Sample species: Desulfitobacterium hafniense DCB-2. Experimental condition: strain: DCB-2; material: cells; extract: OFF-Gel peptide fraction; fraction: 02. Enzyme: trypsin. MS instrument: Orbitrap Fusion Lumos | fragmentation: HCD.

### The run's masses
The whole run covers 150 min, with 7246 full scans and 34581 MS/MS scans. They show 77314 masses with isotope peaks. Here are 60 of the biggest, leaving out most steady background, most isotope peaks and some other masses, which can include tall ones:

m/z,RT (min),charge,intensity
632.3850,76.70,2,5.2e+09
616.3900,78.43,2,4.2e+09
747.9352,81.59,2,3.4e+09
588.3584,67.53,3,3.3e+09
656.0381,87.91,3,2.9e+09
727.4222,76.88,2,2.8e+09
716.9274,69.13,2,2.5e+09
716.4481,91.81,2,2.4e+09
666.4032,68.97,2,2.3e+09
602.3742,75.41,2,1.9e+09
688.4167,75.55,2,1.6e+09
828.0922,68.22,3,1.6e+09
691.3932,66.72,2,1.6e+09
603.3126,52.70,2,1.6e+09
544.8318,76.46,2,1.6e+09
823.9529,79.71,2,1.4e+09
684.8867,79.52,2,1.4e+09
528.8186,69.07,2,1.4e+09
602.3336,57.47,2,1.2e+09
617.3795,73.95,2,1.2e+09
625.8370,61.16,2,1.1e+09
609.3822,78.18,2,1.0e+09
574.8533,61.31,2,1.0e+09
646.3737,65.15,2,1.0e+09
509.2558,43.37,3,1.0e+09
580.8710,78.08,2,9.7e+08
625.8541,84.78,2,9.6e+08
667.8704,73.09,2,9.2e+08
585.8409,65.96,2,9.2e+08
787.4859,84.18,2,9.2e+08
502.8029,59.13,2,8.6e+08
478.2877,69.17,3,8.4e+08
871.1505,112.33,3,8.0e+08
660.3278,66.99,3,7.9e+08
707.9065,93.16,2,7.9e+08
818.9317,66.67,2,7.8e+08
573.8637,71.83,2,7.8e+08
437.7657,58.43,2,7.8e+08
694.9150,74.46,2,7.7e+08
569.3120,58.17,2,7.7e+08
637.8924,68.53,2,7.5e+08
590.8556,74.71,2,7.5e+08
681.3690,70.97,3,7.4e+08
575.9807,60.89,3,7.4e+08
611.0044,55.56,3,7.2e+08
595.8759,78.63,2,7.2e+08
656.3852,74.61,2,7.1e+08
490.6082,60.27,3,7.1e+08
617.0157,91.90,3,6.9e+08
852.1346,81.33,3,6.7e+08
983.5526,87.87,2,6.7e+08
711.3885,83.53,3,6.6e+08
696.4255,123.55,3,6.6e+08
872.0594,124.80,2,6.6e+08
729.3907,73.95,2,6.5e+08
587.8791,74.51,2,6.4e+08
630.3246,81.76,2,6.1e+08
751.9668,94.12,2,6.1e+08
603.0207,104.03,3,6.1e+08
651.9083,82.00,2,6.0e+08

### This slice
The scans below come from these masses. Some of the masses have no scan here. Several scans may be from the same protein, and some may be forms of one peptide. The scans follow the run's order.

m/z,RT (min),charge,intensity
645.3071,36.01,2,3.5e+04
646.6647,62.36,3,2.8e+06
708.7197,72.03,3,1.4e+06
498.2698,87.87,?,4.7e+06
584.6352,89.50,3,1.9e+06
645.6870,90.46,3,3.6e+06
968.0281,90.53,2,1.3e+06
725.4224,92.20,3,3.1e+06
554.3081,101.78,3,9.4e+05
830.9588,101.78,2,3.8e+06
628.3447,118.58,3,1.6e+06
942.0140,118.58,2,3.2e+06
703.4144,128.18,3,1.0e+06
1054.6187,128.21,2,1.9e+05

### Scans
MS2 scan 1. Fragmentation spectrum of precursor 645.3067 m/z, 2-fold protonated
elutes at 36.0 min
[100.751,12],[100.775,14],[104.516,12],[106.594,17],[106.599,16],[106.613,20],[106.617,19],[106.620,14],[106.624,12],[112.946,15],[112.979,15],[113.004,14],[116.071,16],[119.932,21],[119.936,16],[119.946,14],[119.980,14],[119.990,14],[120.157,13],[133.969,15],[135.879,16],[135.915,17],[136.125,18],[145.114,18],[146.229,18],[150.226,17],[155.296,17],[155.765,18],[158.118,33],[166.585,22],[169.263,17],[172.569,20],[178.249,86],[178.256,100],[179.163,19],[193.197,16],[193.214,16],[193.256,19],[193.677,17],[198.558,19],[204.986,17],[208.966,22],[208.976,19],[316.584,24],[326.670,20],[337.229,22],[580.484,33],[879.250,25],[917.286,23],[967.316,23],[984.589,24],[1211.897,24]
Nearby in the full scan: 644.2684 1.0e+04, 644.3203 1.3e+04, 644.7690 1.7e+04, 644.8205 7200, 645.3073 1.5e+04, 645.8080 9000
Matched peaks: -
Interpretation: no reliable match

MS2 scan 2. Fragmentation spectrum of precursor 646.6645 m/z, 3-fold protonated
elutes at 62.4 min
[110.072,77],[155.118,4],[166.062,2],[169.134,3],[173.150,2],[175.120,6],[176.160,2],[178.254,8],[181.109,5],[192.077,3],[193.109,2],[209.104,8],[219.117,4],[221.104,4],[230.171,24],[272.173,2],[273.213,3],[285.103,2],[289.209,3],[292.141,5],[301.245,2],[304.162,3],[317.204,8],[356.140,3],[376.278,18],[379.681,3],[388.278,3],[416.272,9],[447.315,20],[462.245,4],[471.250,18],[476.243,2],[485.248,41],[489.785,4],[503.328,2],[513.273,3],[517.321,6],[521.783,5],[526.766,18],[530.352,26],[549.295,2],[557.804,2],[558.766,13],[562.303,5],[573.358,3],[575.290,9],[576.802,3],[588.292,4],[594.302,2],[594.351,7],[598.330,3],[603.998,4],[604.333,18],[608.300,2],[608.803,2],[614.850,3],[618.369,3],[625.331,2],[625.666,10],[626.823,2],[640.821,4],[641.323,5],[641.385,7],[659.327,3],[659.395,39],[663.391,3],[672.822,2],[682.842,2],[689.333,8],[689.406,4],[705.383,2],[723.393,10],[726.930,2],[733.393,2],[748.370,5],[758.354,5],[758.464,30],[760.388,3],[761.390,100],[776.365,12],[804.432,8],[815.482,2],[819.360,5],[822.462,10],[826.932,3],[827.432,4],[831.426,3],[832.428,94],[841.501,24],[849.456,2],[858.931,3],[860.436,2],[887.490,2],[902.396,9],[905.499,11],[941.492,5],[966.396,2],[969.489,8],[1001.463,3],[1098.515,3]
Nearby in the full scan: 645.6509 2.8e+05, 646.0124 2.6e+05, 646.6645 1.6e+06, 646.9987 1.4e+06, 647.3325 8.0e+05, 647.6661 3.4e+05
Matched peaks:
  376.278 y(1)+
  447.315 y(2)+
  594.351 y(3)+
  723.393 y(4)+
  822.462 y(5)+
  317.204 b(1)+
  416.272 b(2)+
  517.321 b(3)+
  761.390 b(5)+
  832.428 b(6)+
  969.489 b(7)+
  485.248 b(7)++
  558.766 b(8)++
  608.300 b(9)++
  672.822 b(10)++
  530.352 y(3)-CH4SO+
  659.395 y(4)-CH4SO+
  705.383 y(4)-H2O+
  758.464 y(5)-CH4SO+
  905.499 y(6)-CH4SO+
  476.243 b(7)-H2O++
  1098.515 b(8)-H2O+
  289.209 a(1)+
  388.278 a(2)+
  733.393 a(5)+
  804.432 a(6)+
  941.492 a(7)+
  625.331 precursor-CH4SO+++
  181.109 AH-CO internal
  209.104 AH internal
  285.103 HM[+15.9949] internal
  356.140 AHM[+15.9949] internal
  110.072 immonium H
  230.171 intact tag
  608.803 b(9)++ iso1
Interpretation: [+229.1629]-SVTEDAHM[+15.9949]VEM[+15.9949]AK[+229.1629]
Chance of being right: 0.99

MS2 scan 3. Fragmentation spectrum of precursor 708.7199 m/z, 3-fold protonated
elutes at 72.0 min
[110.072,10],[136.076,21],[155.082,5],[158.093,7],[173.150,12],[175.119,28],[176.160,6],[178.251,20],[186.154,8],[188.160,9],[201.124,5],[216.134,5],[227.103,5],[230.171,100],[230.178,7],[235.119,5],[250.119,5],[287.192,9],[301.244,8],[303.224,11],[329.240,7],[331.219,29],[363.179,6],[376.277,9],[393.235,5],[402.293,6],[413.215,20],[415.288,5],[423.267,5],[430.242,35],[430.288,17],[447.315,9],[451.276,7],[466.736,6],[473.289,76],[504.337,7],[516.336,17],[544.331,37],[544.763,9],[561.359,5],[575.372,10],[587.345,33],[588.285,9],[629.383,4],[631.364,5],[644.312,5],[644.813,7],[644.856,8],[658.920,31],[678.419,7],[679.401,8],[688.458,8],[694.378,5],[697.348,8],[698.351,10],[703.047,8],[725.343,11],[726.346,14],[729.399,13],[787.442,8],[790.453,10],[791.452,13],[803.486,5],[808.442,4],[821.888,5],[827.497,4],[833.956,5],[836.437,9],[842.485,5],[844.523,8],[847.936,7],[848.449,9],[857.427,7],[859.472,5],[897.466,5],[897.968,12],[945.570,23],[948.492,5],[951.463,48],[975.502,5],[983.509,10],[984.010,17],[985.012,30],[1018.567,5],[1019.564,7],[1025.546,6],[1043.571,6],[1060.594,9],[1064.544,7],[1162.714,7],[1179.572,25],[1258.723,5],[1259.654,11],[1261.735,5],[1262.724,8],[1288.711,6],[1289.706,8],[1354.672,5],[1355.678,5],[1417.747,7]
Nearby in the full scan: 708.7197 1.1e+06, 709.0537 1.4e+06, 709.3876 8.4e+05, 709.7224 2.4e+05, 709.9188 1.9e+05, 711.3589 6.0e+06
Matched peaks:
  175.119 y(1)+
  430.242 y(4)+
  844.523 y(6)+
  945.570 y(7)+
  473.289 y(7)++
  1060.594 y(8)+
  587.345 y(9)++
  1288.711 y(10)+
  644.856 y(10)++
  1417.747 y(11)+
  847.936 y(13)++
  897.466 y(14)++
  331.219 b(1)+
  430.288 b(2)+
  544.331 b(3)+
  836.437 b(5)+
  951.463 b(6)+
  1064.544 b(7)+
  1179.572 b(8)+
  158.093 y(1)-NH3+
  413.215 y(4)-NH3+
  827.497 y(6)-NH3+
  1043.571 y(8)-NH3+
  303.224 a(1)+
  402.293 a(2)+
  516.336 a(3)+
  808.442 a(5)+
  703.047 precursor-NH3+++
  155.082 PG internal
  415.288 GK[+229.1629] internal
  631.364 DTGK[+229.1629] internal
  136.076 immonium Y
  230.171 intact tag
  1289.706 y(10)+ iso1
Interpretation: [+229.1629]-TVNYEDLDTGK[+229.1629]PGTR
Chance of being right: 0.99

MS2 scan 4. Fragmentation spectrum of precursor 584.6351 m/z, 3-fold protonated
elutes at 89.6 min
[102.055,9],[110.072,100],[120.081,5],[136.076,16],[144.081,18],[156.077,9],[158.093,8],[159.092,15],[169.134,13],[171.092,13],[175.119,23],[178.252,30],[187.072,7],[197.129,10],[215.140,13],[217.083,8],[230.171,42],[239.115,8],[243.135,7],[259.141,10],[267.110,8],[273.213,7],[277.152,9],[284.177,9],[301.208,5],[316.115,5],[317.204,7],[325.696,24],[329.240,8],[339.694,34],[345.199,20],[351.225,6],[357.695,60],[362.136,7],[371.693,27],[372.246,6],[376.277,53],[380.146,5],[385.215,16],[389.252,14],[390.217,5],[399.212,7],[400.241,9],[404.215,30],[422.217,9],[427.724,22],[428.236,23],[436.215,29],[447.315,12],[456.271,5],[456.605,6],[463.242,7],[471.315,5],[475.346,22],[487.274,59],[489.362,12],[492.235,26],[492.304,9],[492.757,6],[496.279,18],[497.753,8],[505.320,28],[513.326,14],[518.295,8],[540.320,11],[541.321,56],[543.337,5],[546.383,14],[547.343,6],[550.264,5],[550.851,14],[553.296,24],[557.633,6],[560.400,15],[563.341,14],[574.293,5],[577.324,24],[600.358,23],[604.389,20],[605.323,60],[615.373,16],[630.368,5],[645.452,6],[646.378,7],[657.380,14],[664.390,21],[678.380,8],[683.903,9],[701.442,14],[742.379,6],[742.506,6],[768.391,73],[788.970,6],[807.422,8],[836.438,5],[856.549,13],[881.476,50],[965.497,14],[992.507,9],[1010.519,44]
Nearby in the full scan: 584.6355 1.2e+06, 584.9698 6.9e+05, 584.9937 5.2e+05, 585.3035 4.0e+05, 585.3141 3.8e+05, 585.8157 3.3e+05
Matched peaks:
  175.119 y(1)+
  389.252 y(3)+
  518.295 y(4)+
  768.391 y(6)+
  881.476 y(7)+
  1010.519 y(8)+
  345.199 b(1)+
  492.235 b(2)+
  605.323 b(3)+
  742.379 b(4)+
  371.693 b(4)++
  436.215 b(5)++
  492.757 b(6)++
  574.293 b(7)++
  158.093 y(1)-NH3+
  259.141 y(2)-NH3+
  992.507 y(8)-H2O+
  428.236 b(2)-CH4SO+
  541.321 b(3)-CH4SO+
  678.380 b(4)-CH4SO+
  807.422 b(5)-CH4SO+
  317.204 a(1)+
  577.324 a(3)+
  362.136 YSE-H2O internal
  380.146 YSE internal
  102.055 immonium E
  110.072 immonium H
  136.076 immonium Y
  230.171 intact tag
Interpretation: [+229.1629]-DM[+15.9949]LHEIYSELTR
Chance of being right: 0.99
Probably co-isolated: [+229.1629]-VYATWDSPVEK[+229.1629], charge 3, m/z 584.99; its peaks: y(1)+ 376.277, b(2)+ 492.304, y(2)+ 505.320, b(3)+ 563.341, y(3)+ 604.389, b(4)+ 664.390, y(4)+ 701.442, b(6)+ 965.497

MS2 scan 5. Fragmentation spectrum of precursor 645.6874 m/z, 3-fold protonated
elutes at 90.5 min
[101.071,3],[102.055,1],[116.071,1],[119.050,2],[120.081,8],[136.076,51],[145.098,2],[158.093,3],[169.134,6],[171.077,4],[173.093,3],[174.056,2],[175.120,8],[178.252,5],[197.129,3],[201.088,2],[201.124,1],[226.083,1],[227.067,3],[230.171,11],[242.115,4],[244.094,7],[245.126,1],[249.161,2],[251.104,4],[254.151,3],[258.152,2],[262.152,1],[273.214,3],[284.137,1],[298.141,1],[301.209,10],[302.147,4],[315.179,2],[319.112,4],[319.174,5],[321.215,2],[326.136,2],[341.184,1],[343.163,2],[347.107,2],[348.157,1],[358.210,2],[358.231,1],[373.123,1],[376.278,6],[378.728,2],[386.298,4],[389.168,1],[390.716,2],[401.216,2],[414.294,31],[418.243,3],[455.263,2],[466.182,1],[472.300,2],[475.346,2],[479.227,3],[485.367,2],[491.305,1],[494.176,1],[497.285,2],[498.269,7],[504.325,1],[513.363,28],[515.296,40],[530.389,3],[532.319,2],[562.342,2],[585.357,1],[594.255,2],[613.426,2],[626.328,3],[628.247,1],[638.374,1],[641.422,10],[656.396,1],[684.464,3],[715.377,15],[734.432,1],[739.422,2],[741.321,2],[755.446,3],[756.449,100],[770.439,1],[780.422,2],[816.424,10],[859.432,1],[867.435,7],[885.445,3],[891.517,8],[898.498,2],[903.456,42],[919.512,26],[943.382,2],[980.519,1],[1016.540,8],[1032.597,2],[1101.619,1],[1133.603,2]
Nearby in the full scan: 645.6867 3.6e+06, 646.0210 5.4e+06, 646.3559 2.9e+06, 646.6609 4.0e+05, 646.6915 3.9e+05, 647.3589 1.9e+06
Matched peaks:
  175.120 y(1)+
  262.152 y(2)+
  319.174 y(3)+
  418.243 y(4)+
  515.296 y(5)+
  258.152 y(5)++
  715.377 y(7)+
  816.424 y(8)+
  903.456 y(9)+
  1016.540 y(10)+
  301.209 b(1)+
  414.294 b(2)+
  513.363 b(3)+
  641.422 b(4)+
  756.449 b(5)+
  919.512 b(6)+
  1032.597 b(7)+
  158.093 y(1)-NH3+
  245.126 y(2)-NH3+
  302.147 y(3)-NH3+
  401.216 y(4)-NH3+
  497.285 y(5)-H2O+
  498.269 y(5)-NH3+
  626.328 y(6)-H2O+
  885.445 y(9)-H2O+
  739.422 b(5)-NH3+
  1101.619 b(8)-H2O+
  273.214 a(1)+
  386.298 a(2)+
  485.367 a(3)+
  613.426 a(4)+
  891.517 a(6)+
  145.098 TA-CO internal
  169.134 PV-CO internal
  173.093 TA internal
  197.129 PV internal
  201.088 AE internal
  201.124 IS internal
  244.094 QD internal
  254.151 PVG internal
  298.141 AEP internal
  341.184 PVGS internal
  343.163 VQD internal
  389.168 STAE internal
  101.071 immonium Q
  102.055 immonium E
  136.076 immonium Y
  230.171 intact tag
Interpretation: [+229.1629]-AIVQDYISTAEPVGSR
Chance of being right: 0.99

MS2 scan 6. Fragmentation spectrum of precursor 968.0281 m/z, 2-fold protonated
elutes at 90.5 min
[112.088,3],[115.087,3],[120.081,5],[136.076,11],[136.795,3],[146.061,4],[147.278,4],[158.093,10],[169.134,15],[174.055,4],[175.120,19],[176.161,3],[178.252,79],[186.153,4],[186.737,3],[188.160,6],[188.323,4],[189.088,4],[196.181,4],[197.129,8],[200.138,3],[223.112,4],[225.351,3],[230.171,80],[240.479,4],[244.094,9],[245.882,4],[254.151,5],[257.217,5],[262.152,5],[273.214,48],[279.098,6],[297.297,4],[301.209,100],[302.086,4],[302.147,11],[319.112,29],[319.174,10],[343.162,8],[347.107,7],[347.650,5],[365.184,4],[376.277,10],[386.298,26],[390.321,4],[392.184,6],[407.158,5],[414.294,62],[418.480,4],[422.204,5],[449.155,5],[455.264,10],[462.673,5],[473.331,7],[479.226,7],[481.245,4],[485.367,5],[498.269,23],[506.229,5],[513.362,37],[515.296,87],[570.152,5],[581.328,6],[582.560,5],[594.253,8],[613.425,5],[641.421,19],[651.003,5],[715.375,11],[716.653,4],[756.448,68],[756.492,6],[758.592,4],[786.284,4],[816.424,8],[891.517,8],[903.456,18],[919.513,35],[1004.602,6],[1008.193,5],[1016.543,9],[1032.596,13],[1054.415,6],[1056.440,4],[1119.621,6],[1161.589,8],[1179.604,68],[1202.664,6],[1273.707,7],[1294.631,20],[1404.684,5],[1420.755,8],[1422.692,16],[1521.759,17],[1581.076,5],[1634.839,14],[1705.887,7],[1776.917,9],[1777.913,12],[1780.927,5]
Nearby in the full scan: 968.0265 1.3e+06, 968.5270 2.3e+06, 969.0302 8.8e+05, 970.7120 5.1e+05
The same neutral mass as scan 5, at another charge and at about the same time. Recurring here: scan 5's y(1)+, y(2)+, y(3)+, y(5)+, y(7)+, y(8)+, y(9)+ and y(10)+.
Matched peaks:
  175.120 y(1)+
  262.152 y(2)+
  319.174 y(3)+
  515.296 y(5)+
  715.375 y(7)+
  816.424 y(8)+
  903.456 y(9)+
  1016.543 y(10)+
  1179.604 y(11)+
  1294.631 y(12)+
  1422.692 y(13)+
  1521.759 y(14)+
  1634.839 y(15)+
  301.209 b(1)+
  414.294 b(2)+
  513.362 b(3)+
  641.421 b(4)+
  756.448 b(5)+
  919.513 b(6)+
  1032.596 b(7)+
  1119.621 b(8)+
  1420.755 b(11)+
  158.093 y(1)-NH3+
  302.147 y(3)-NH3+
  498.269 y(5)-NH3+
  1161.589 y(11)-H2O+
  1404.684 y(13)-H2O+
  1202.664 b(9)-H2O+
  1273.707 b(10)-H2O+
  273.214 a(1)+
  386.298 a(2)+
  485.367 a(3)+
  613.425 a(4)+
  891.517 a(6)+
  1004.602 a(7)+
  169.134 PV-CO internal
  189.088 ST internal
  197.129 PV internal
  244.094 QD internal
  254.151 PVG internal
  279.098 DY internal
  343.162 VQD internal
  392.184 DYI internal
  407.158 QDY internal
  506.229 VQDY internal
  112.088 immonium R-NH3
  136.076 immonium Y
  230.171 intact tag
Interpretation: [+229.1629]-AIVQDYISTAEPVGSR
Chance of being right: 0.99

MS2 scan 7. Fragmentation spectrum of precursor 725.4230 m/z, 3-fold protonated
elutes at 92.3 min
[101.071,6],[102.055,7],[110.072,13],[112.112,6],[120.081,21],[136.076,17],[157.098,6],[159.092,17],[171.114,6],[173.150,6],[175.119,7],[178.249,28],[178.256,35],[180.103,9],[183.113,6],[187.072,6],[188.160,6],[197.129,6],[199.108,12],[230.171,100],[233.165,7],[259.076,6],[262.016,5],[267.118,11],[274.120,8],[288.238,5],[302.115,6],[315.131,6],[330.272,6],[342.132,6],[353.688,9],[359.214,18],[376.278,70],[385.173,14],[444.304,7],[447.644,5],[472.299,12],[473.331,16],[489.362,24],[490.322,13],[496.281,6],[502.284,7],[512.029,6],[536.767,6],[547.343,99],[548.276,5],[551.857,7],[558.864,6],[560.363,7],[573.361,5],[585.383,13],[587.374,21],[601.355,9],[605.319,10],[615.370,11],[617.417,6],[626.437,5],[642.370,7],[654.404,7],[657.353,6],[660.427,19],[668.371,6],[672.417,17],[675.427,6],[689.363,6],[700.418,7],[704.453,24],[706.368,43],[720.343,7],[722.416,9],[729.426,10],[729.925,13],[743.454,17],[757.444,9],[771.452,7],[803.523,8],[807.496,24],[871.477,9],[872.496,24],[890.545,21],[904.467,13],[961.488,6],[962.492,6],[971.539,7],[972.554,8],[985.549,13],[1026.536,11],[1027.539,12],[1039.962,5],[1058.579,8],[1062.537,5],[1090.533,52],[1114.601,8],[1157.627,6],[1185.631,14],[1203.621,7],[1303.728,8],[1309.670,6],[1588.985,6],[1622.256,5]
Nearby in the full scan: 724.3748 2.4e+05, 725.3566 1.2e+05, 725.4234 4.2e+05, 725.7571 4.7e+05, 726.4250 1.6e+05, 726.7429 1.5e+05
Matched peaks:
  376.278 y(1)+
  489.362 y(2)+
  617.417 y(3)+
  704.453 y(4)+
  803.523 y(5)+
  359.214 b(1)+
  472.299 b(2)+
  585.383 b(3)+
  672.417 b(4)+
  743.454 b(5)+
  872.496 b(6)+
  1114.601 b(9)+
  1185.631 b(10)+
  654.404 b(4)-H2O+
  444.304 a(2)+
  315.131 EQG internal
  101.071 immonium Q
  102.055 immonium E
  230.171 intact tag
Interpretation: [+229.1629]-EILSAEQGGAVSVSQLK[+229.1629]
Chance of being right: 0.99

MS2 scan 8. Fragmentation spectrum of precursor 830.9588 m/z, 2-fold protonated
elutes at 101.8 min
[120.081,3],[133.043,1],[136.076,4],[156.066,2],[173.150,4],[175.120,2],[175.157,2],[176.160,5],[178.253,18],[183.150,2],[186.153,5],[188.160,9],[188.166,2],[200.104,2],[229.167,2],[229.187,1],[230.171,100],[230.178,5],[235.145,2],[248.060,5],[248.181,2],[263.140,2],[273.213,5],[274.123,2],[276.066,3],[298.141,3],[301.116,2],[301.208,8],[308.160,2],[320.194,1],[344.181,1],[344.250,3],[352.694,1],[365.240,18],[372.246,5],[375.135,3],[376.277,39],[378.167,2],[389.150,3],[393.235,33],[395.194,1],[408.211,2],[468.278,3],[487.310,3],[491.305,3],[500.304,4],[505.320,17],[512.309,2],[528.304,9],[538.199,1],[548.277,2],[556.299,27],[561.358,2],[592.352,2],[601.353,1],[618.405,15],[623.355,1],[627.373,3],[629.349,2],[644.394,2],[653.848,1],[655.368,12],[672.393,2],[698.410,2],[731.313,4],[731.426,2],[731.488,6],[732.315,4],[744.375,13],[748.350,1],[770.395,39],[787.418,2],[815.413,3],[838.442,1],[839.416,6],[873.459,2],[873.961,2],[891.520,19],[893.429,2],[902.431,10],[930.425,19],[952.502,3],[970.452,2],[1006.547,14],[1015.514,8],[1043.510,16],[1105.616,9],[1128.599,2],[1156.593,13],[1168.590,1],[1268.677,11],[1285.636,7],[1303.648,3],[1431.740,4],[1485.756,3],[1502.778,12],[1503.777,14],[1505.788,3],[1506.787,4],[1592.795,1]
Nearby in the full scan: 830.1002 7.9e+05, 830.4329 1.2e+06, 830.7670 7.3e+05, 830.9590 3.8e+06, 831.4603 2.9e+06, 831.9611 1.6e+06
Matched peaks:
  376.277 y(1)+
  505.320 y(2)+
  618.405 y(3)+
  731.488 y(4)+
  891.520 y(5)+
  1006.547 y(6)+
  1105.616 y(7)+
  1268.677 y(8)+
  393.235 b(1)+
  556.299 b(2)+
  655.368 b(3)+
  770.395 b(4)+
  930.425 b(5)+
  1043.510 b(6)+
  1156.593 b(7)+
  1285.636 b(8)+
  487.310 y(2)-H2O+
  365.240 a(1)+
  528.304 a(2)+
  627.373 a(3)+
  902.431 a(5)+
  1015.514 a(6)+
  1128.599 a(7)+
  235.145 YV-CO internal
  263.140 YV internal
  274.123 C[+57.0215]L internal
  276.066 DC[+57.0215] internal
  375.135 VDC[+57.0215] internal
  378.167 YVD internal
  389.150 DC[+57.0215]L internal
  538.199 YVDC[+57.0215] internal
  133.043 immonium C(cam)
  136.076 immonium Y
  230.171 intact tag
Interpretation: [+229.1629]-YYVDC[+57.0215]LLEK[+229.1629]
Chance of being right: 0.99

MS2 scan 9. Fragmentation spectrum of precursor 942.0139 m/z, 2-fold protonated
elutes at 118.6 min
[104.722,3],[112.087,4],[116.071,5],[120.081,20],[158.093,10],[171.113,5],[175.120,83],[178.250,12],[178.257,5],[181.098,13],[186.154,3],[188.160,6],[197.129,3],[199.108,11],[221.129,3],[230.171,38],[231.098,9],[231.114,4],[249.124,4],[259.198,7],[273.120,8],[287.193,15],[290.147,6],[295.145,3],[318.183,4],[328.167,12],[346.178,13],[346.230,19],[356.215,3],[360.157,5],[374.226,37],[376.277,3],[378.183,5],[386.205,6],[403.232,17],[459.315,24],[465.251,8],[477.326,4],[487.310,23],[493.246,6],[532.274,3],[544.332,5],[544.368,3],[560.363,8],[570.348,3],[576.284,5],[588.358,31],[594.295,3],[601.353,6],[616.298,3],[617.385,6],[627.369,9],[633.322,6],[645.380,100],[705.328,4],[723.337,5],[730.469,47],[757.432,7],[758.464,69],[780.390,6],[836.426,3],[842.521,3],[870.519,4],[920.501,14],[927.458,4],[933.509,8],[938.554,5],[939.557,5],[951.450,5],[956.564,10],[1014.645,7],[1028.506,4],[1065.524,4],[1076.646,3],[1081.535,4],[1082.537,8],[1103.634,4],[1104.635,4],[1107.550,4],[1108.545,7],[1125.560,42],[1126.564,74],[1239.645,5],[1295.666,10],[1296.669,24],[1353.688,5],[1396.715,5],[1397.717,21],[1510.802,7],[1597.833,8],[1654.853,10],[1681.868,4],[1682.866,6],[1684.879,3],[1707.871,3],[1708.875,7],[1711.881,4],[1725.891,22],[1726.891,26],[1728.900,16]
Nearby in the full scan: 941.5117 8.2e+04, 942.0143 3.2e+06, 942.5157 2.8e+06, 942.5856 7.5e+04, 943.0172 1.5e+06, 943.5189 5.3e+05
Matched peaks:
  175.120 y(1)+
  290.147 y(2)+
  403.232 y(3)+
  532.274 y(4)+
  633.322 y(5)+
  780.390 y(6)+
  927.458 y(7)+
  1028.506 y(8)+
  1125.560 y(9)+
  1295.666 y(11)+
  1396.715 y(12)+
  287.193 b(1)+
  374.226 b(2)+
  487.310 b(3)+
  588.358 b(4)+
  645.380 b(5)+
  758.464 b(6)+
  956.564 b(8)+
  1103.634 b(9)+
  158.093 y(1)-NH3+
  273.120 y(2)-NH3+
  386.205 y(3)-NH3+
  616.298 y(5)-NH3+
  1107.550 y(9)-H2O+
  1108.545 y(9)-NH3+
  356.215 b(2)-H2O+
  570.348 b(4)-H2O+
  627.369 b(5)-H2O+
  938.554 b(8)-H2O+
  259.198 a(1)+
  346.230 a(2)+
  459.315 a(3)+
  560.363 a(4)+
  617.385 a(5)+
  730.469 a(6)+
  171.113 GI internal
  181.098 PT-H2O internal
  199.108 PT internal
  221.129 TF-CO internal
  231.098 TE internal
  231.114 TF-H2O internal
  249.124 TF internal
  295.145 FF internal
  328.167 PTF-H2O internal
  346.178 PTF internal
  493.246 PTFF internal
  594.295 PTFFT internal
  723.337 PTFFTE internal
  112.087 immonium R-NH3
  120.081 immonium F
  230.171 intact tag
  939.557 b(8)-H2O+ iso1
  1104.635 b(9)+ iso1
Interpretation: [+229.1629]-GSLTGIPTFFTELDR
Chance of being right: 0.99

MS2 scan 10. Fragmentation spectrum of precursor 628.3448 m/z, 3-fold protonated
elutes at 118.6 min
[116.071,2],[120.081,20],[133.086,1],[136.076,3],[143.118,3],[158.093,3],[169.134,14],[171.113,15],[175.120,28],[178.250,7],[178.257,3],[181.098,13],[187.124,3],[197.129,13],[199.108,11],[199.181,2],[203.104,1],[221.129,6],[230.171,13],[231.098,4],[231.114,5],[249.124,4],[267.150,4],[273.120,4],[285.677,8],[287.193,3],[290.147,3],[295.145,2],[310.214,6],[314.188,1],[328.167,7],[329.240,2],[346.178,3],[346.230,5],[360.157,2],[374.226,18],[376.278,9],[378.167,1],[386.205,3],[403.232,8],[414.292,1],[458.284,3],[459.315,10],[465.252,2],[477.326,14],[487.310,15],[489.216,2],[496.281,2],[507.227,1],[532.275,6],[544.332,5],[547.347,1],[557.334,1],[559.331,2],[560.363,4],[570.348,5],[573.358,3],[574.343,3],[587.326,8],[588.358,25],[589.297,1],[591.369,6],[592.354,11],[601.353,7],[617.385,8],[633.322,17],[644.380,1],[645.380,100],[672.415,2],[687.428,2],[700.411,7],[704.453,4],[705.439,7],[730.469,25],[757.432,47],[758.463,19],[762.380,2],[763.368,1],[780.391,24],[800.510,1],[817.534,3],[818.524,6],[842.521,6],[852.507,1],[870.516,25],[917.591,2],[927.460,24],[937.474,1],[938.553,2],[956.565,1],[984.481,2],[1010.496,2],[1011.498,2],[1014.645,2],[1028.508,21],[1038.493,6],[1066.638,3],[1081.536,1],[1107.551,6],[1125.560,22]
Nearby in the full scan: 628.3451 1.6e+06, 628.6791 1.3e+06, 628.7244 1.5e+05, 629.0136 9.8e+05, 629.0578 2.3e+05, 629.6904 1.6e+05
The same neutral mass as scan 9, in a different charge state and at about the same time. Shared peaks include scan 9's y(2)+, y(3)+, y(4)+, y(5)+, y(6)+, y(7)+, y(8)+ and y(9)+.
Matched peaks:
  175.120 y(1)+
  290.147 y(2)+
  403.232 y(3)+
  532.275 y(4)+
  633.322 y(5)+
  780.391 y(6)+
  927.460 y(7)+
  1028.508 y(8)+
  1125.560 y(9)+
  287.193 b(1)+
  374.226 b(2)+
  487.310 b(3)+
  588.358 b(4)+
  645.380 b(5)+
  758.463 b(6)+
  956.565 b(8)+
  158.093 y(1)-NH3+
  273.120 y(2)-NH3+
  386.205 y(3)-NH3+
  762.380 y(6)-H2O+
  763.368 y(6)-NH3+
  1010.496 y(8)-H2O+
  1107.551 y(9)-H2O+
  570.348 b(4)-H2O+
  938.553 b(8)-H2O+
  346.230 a(2)+
  459.315 a(3)+
  560.363 a(4)+
  617.385 a(5)+
  730.469 a(6)+
  143.118 GI-CO internal
  171.113 GI internal
  181.098 PT-H2O internal
  199.108 PT internal
  203.104 TE-CO internal
  221.129 TF-CO internal
  231.098 TE internal
  231.114 TF-H2O internal
  249.124 TF internal
  267.150 FF-CO internal
  295.145 FF internal
  328.167 PTF-H2O internal
  346.178 PTF internal
  360.157 FTE-H2O internal
  378.167 FTE internal
  120.081 immonium F
  230.171 intact tag
Interpretation: [+229.1629]-GSLTGIPTFFTELDR
Chance of being right: 0.99

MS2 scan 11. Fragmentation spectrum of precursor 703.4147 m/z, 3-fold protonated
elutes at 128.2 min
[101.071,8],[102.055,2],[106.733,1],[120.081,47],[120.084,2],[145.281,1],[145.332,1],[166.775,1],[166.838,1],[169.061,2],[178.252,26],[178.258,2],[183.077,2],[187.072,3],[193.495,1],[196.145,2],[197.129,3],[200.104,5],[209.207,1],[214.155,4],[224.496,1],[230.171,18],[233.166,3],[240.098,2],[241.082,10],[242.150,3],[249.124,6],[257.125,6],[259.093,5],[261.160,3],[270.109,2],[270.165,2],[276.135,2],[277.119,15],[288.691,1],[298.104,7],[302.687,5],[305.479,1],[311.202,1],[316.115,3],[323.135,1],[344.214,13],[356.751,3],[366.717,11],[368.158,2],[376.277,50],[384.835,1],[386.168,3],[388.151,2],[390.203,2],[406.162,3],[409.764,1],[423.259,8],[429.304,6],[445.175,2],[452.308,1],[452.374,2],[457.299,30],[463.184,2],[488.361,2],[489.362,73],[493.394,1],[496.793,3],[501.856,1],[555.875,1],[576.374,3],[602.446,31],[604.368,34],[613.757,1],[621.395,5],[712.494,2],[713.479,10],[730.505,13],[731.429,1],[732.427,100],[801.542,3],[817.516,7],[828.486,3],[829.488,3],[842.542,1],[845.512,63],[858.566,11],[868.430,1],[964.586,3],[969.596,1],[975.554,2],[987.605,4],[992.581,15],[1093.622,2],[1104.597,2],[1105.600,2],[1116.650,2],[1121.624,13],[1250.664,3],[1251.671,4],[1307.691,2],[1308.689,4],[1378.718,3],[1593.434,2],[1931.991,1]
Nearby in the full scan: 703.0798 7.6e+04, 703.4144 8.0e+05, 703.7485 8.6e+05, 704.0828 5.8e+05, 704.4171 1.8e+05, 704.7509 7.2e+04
Matched peaks:
  376.277 y(1)+
  489.362 y(2)+
  602.446 y(3)+
  730.505 y(4)+
  801.542 y(5)+
  858.566 y(6)+
  987.605 y(7)+
  1116.650 y(8)+
  344.214 b(1)+
  457.299 b(2)+
  604.368 b(3)+
  732.427 b(4)+
  845.512 b(5)+
  992.581 b(6)+
  1121.624 b(7)+
  1250.664 b(8)+
  1307.691 b(9)+
  1378.718 b(10)+
  712.494 y(4)-H2O+
  713.479 y(4)-NH3+
  969.596 y(7)-H2O+
  828.486 b(5)-NH3+
  975.554 b(6)-NH3+
  1104.597 b(7)-NH3+
  429.304 a(2)+
  576.374 a(3)+
  817.516 a(5)+
  964.586 a(6)+
  1093.622 a(7)+
  169.061 EG-H2O internal
  187.072 EG internal
  200.104 AQ internal
  214.155 QI-CO internal
  233.166 LF-CO internal
  241.082 EE-H2O internal
  242.150 QI internal
  249.124 FE-CO internal
  257.125 GAQ internal
  259.093 EE internal
  261.160 LF internal
  276.135 FQ internal
  277.119 FE internal
  298.104 EEG-H2O internal
  316.115 EEG internal
  386.168 EGAQ internal
  388.151 FEE-H2O internal
  390.203 IFE internal
  406.162 FEE internal
  463.184 FEEG internal
  101.071 immonium Q
  102.055 immonium E
  120.081 immonium F
  230.171 intact tag
  1105.600 b(7)-NH3+ iso1
  1251.671 b(8)+ iso1
Interpretation: [+229.1629]-NLFQIFEEGAQIIK[+229.1629]
Chance of being right: 0.99

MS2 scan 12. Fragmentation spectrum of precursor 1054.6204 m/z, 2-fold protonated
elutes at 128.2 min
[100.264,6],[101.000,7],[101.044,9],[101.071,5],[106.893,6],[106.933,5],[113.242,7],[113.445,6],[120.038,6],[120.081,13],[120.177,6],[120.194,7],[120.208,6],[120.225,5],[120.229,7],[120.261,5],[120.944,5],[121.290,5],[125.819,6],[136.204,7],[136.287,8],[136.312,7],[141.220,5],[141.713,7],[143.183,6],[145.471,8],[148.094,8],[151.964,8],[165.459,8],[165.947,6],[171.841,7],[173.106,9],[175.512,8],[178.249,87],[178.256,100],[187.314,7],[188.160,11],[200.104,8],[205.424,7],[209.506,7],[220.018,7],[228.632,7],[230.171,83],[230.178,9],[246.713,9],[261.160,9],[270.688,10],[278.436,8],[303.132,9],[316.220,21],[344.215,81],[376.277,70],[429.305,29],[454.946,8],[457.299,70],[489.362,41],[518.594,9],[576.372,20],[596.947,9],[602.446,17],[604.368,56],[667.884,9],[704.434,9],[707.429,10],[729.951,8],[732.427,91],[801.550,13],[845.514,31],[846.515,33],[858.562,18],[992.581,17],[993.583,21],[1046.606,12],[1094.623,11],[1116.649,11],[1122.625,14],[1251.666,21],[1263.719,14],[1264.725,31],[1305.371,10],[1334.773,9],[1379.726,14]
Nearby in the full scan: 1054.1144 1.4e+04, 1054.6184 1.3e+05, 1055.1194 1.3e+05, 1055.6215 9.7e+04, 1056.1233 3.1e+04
Same neutral mass as scan 11, in a different charge state and at about the same time. The peaks in common include that scan's b(5)+, b(6)+, y(1)+, y(2)+, y(3)+, y(5)+, y(6)+ and y(8)+.
Matched peaks:
  376.277 y(1)+
  489.362 y(2)+
  602.446 y(3)+
  801.550 y(5)+
  858.562 y(6)+
  1116.649 y(8)+
  1263.719 y(9)+
  344.215 b(1)+
  457.299 b(2)+
  604.368 b(3)+
  732.427 b(4)+
  845.514 b(5)+
  992.581 b(6)+
  316.220 a(1)+
  429.305 a(2)+
  576.372 a(3)+
  704.434 a(4)+
  200.104 AQ internal
  261.160 LF internal
  101.071 immonium Q
  120.081 immonium F
  230.171 intact tag
  846.515 b(5)+ iso1
  993.583 b(6)+ iso1
Interpretation: [+229.1629]-NLFQIFEEGAQIIK[+229.1629]
Chance of being right: 0.99

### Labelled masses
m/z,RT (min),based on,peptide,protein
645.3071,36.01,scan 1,unknown,-
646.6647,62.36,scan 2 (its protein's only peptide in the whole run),[+229.1629]-SVTEDAHM[+15.9949]VEM[+15.9949]AK[+229.1629],"Transcriptional regulator, GntR family (B8FV65) (rests on one peptide)"
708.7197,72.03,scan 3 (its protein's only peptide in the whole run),[+229.1629]-TVNYEDLDTGK[+229.1629]PGTR,Ethanolamine utilization protein EutQ (B8G0F2) (rests on one peptide)
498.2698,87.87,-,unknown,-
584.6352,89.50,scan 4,[+229.1629]-DM[+15.9949]LHEIYSELTR,hrcA
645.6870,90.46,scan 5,[+229.1629]-AIVQDYISTAEPVGSR,hrcA
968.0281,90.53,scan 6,[+229.1629]-AIVQDYISTAEPVGSR,hrcA
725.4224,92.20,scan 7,[+229.1629]-EILSAEQGGAVSVSQLK[+229.1629],addA
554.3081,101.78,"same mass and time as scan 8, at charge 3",[+229.1629]-YYVDC[+57.0215]LLEK[+229.1629],hrcA
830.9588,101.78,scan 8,[+229.1629]-YYVDC[+57.0215]LLEK[+229.1629],hrcA
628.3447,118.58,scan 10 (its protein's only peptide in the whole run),[+229.1629]-GSLTGIPTFFTELDR,Replicative DNA helicase (B8G0I7) (rests on one peptide)
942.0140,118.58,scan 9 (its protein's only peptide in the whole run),[+229.1629]-GSLTGIPTFFTELDR,Replicative DNA helicase (B8G0I7) (rests on one peptide)
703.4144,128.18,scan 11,[+229.1629]-NLFQIFEEGAQIIK[+229.1629],hrcA
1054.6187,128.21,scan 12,[+229.1629]-NLFQIFEEGAQIIK[+229.1629],hrcA

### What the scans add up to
- Scans 4, 5, 6, 8, 11 and 12: 4 peptides of Heat-inducible transcription repressor HrcA (hrcA, B8FUN6). These scans cover residues 13-28, 74-82, 197-208 and 256-269 of its 345 residues.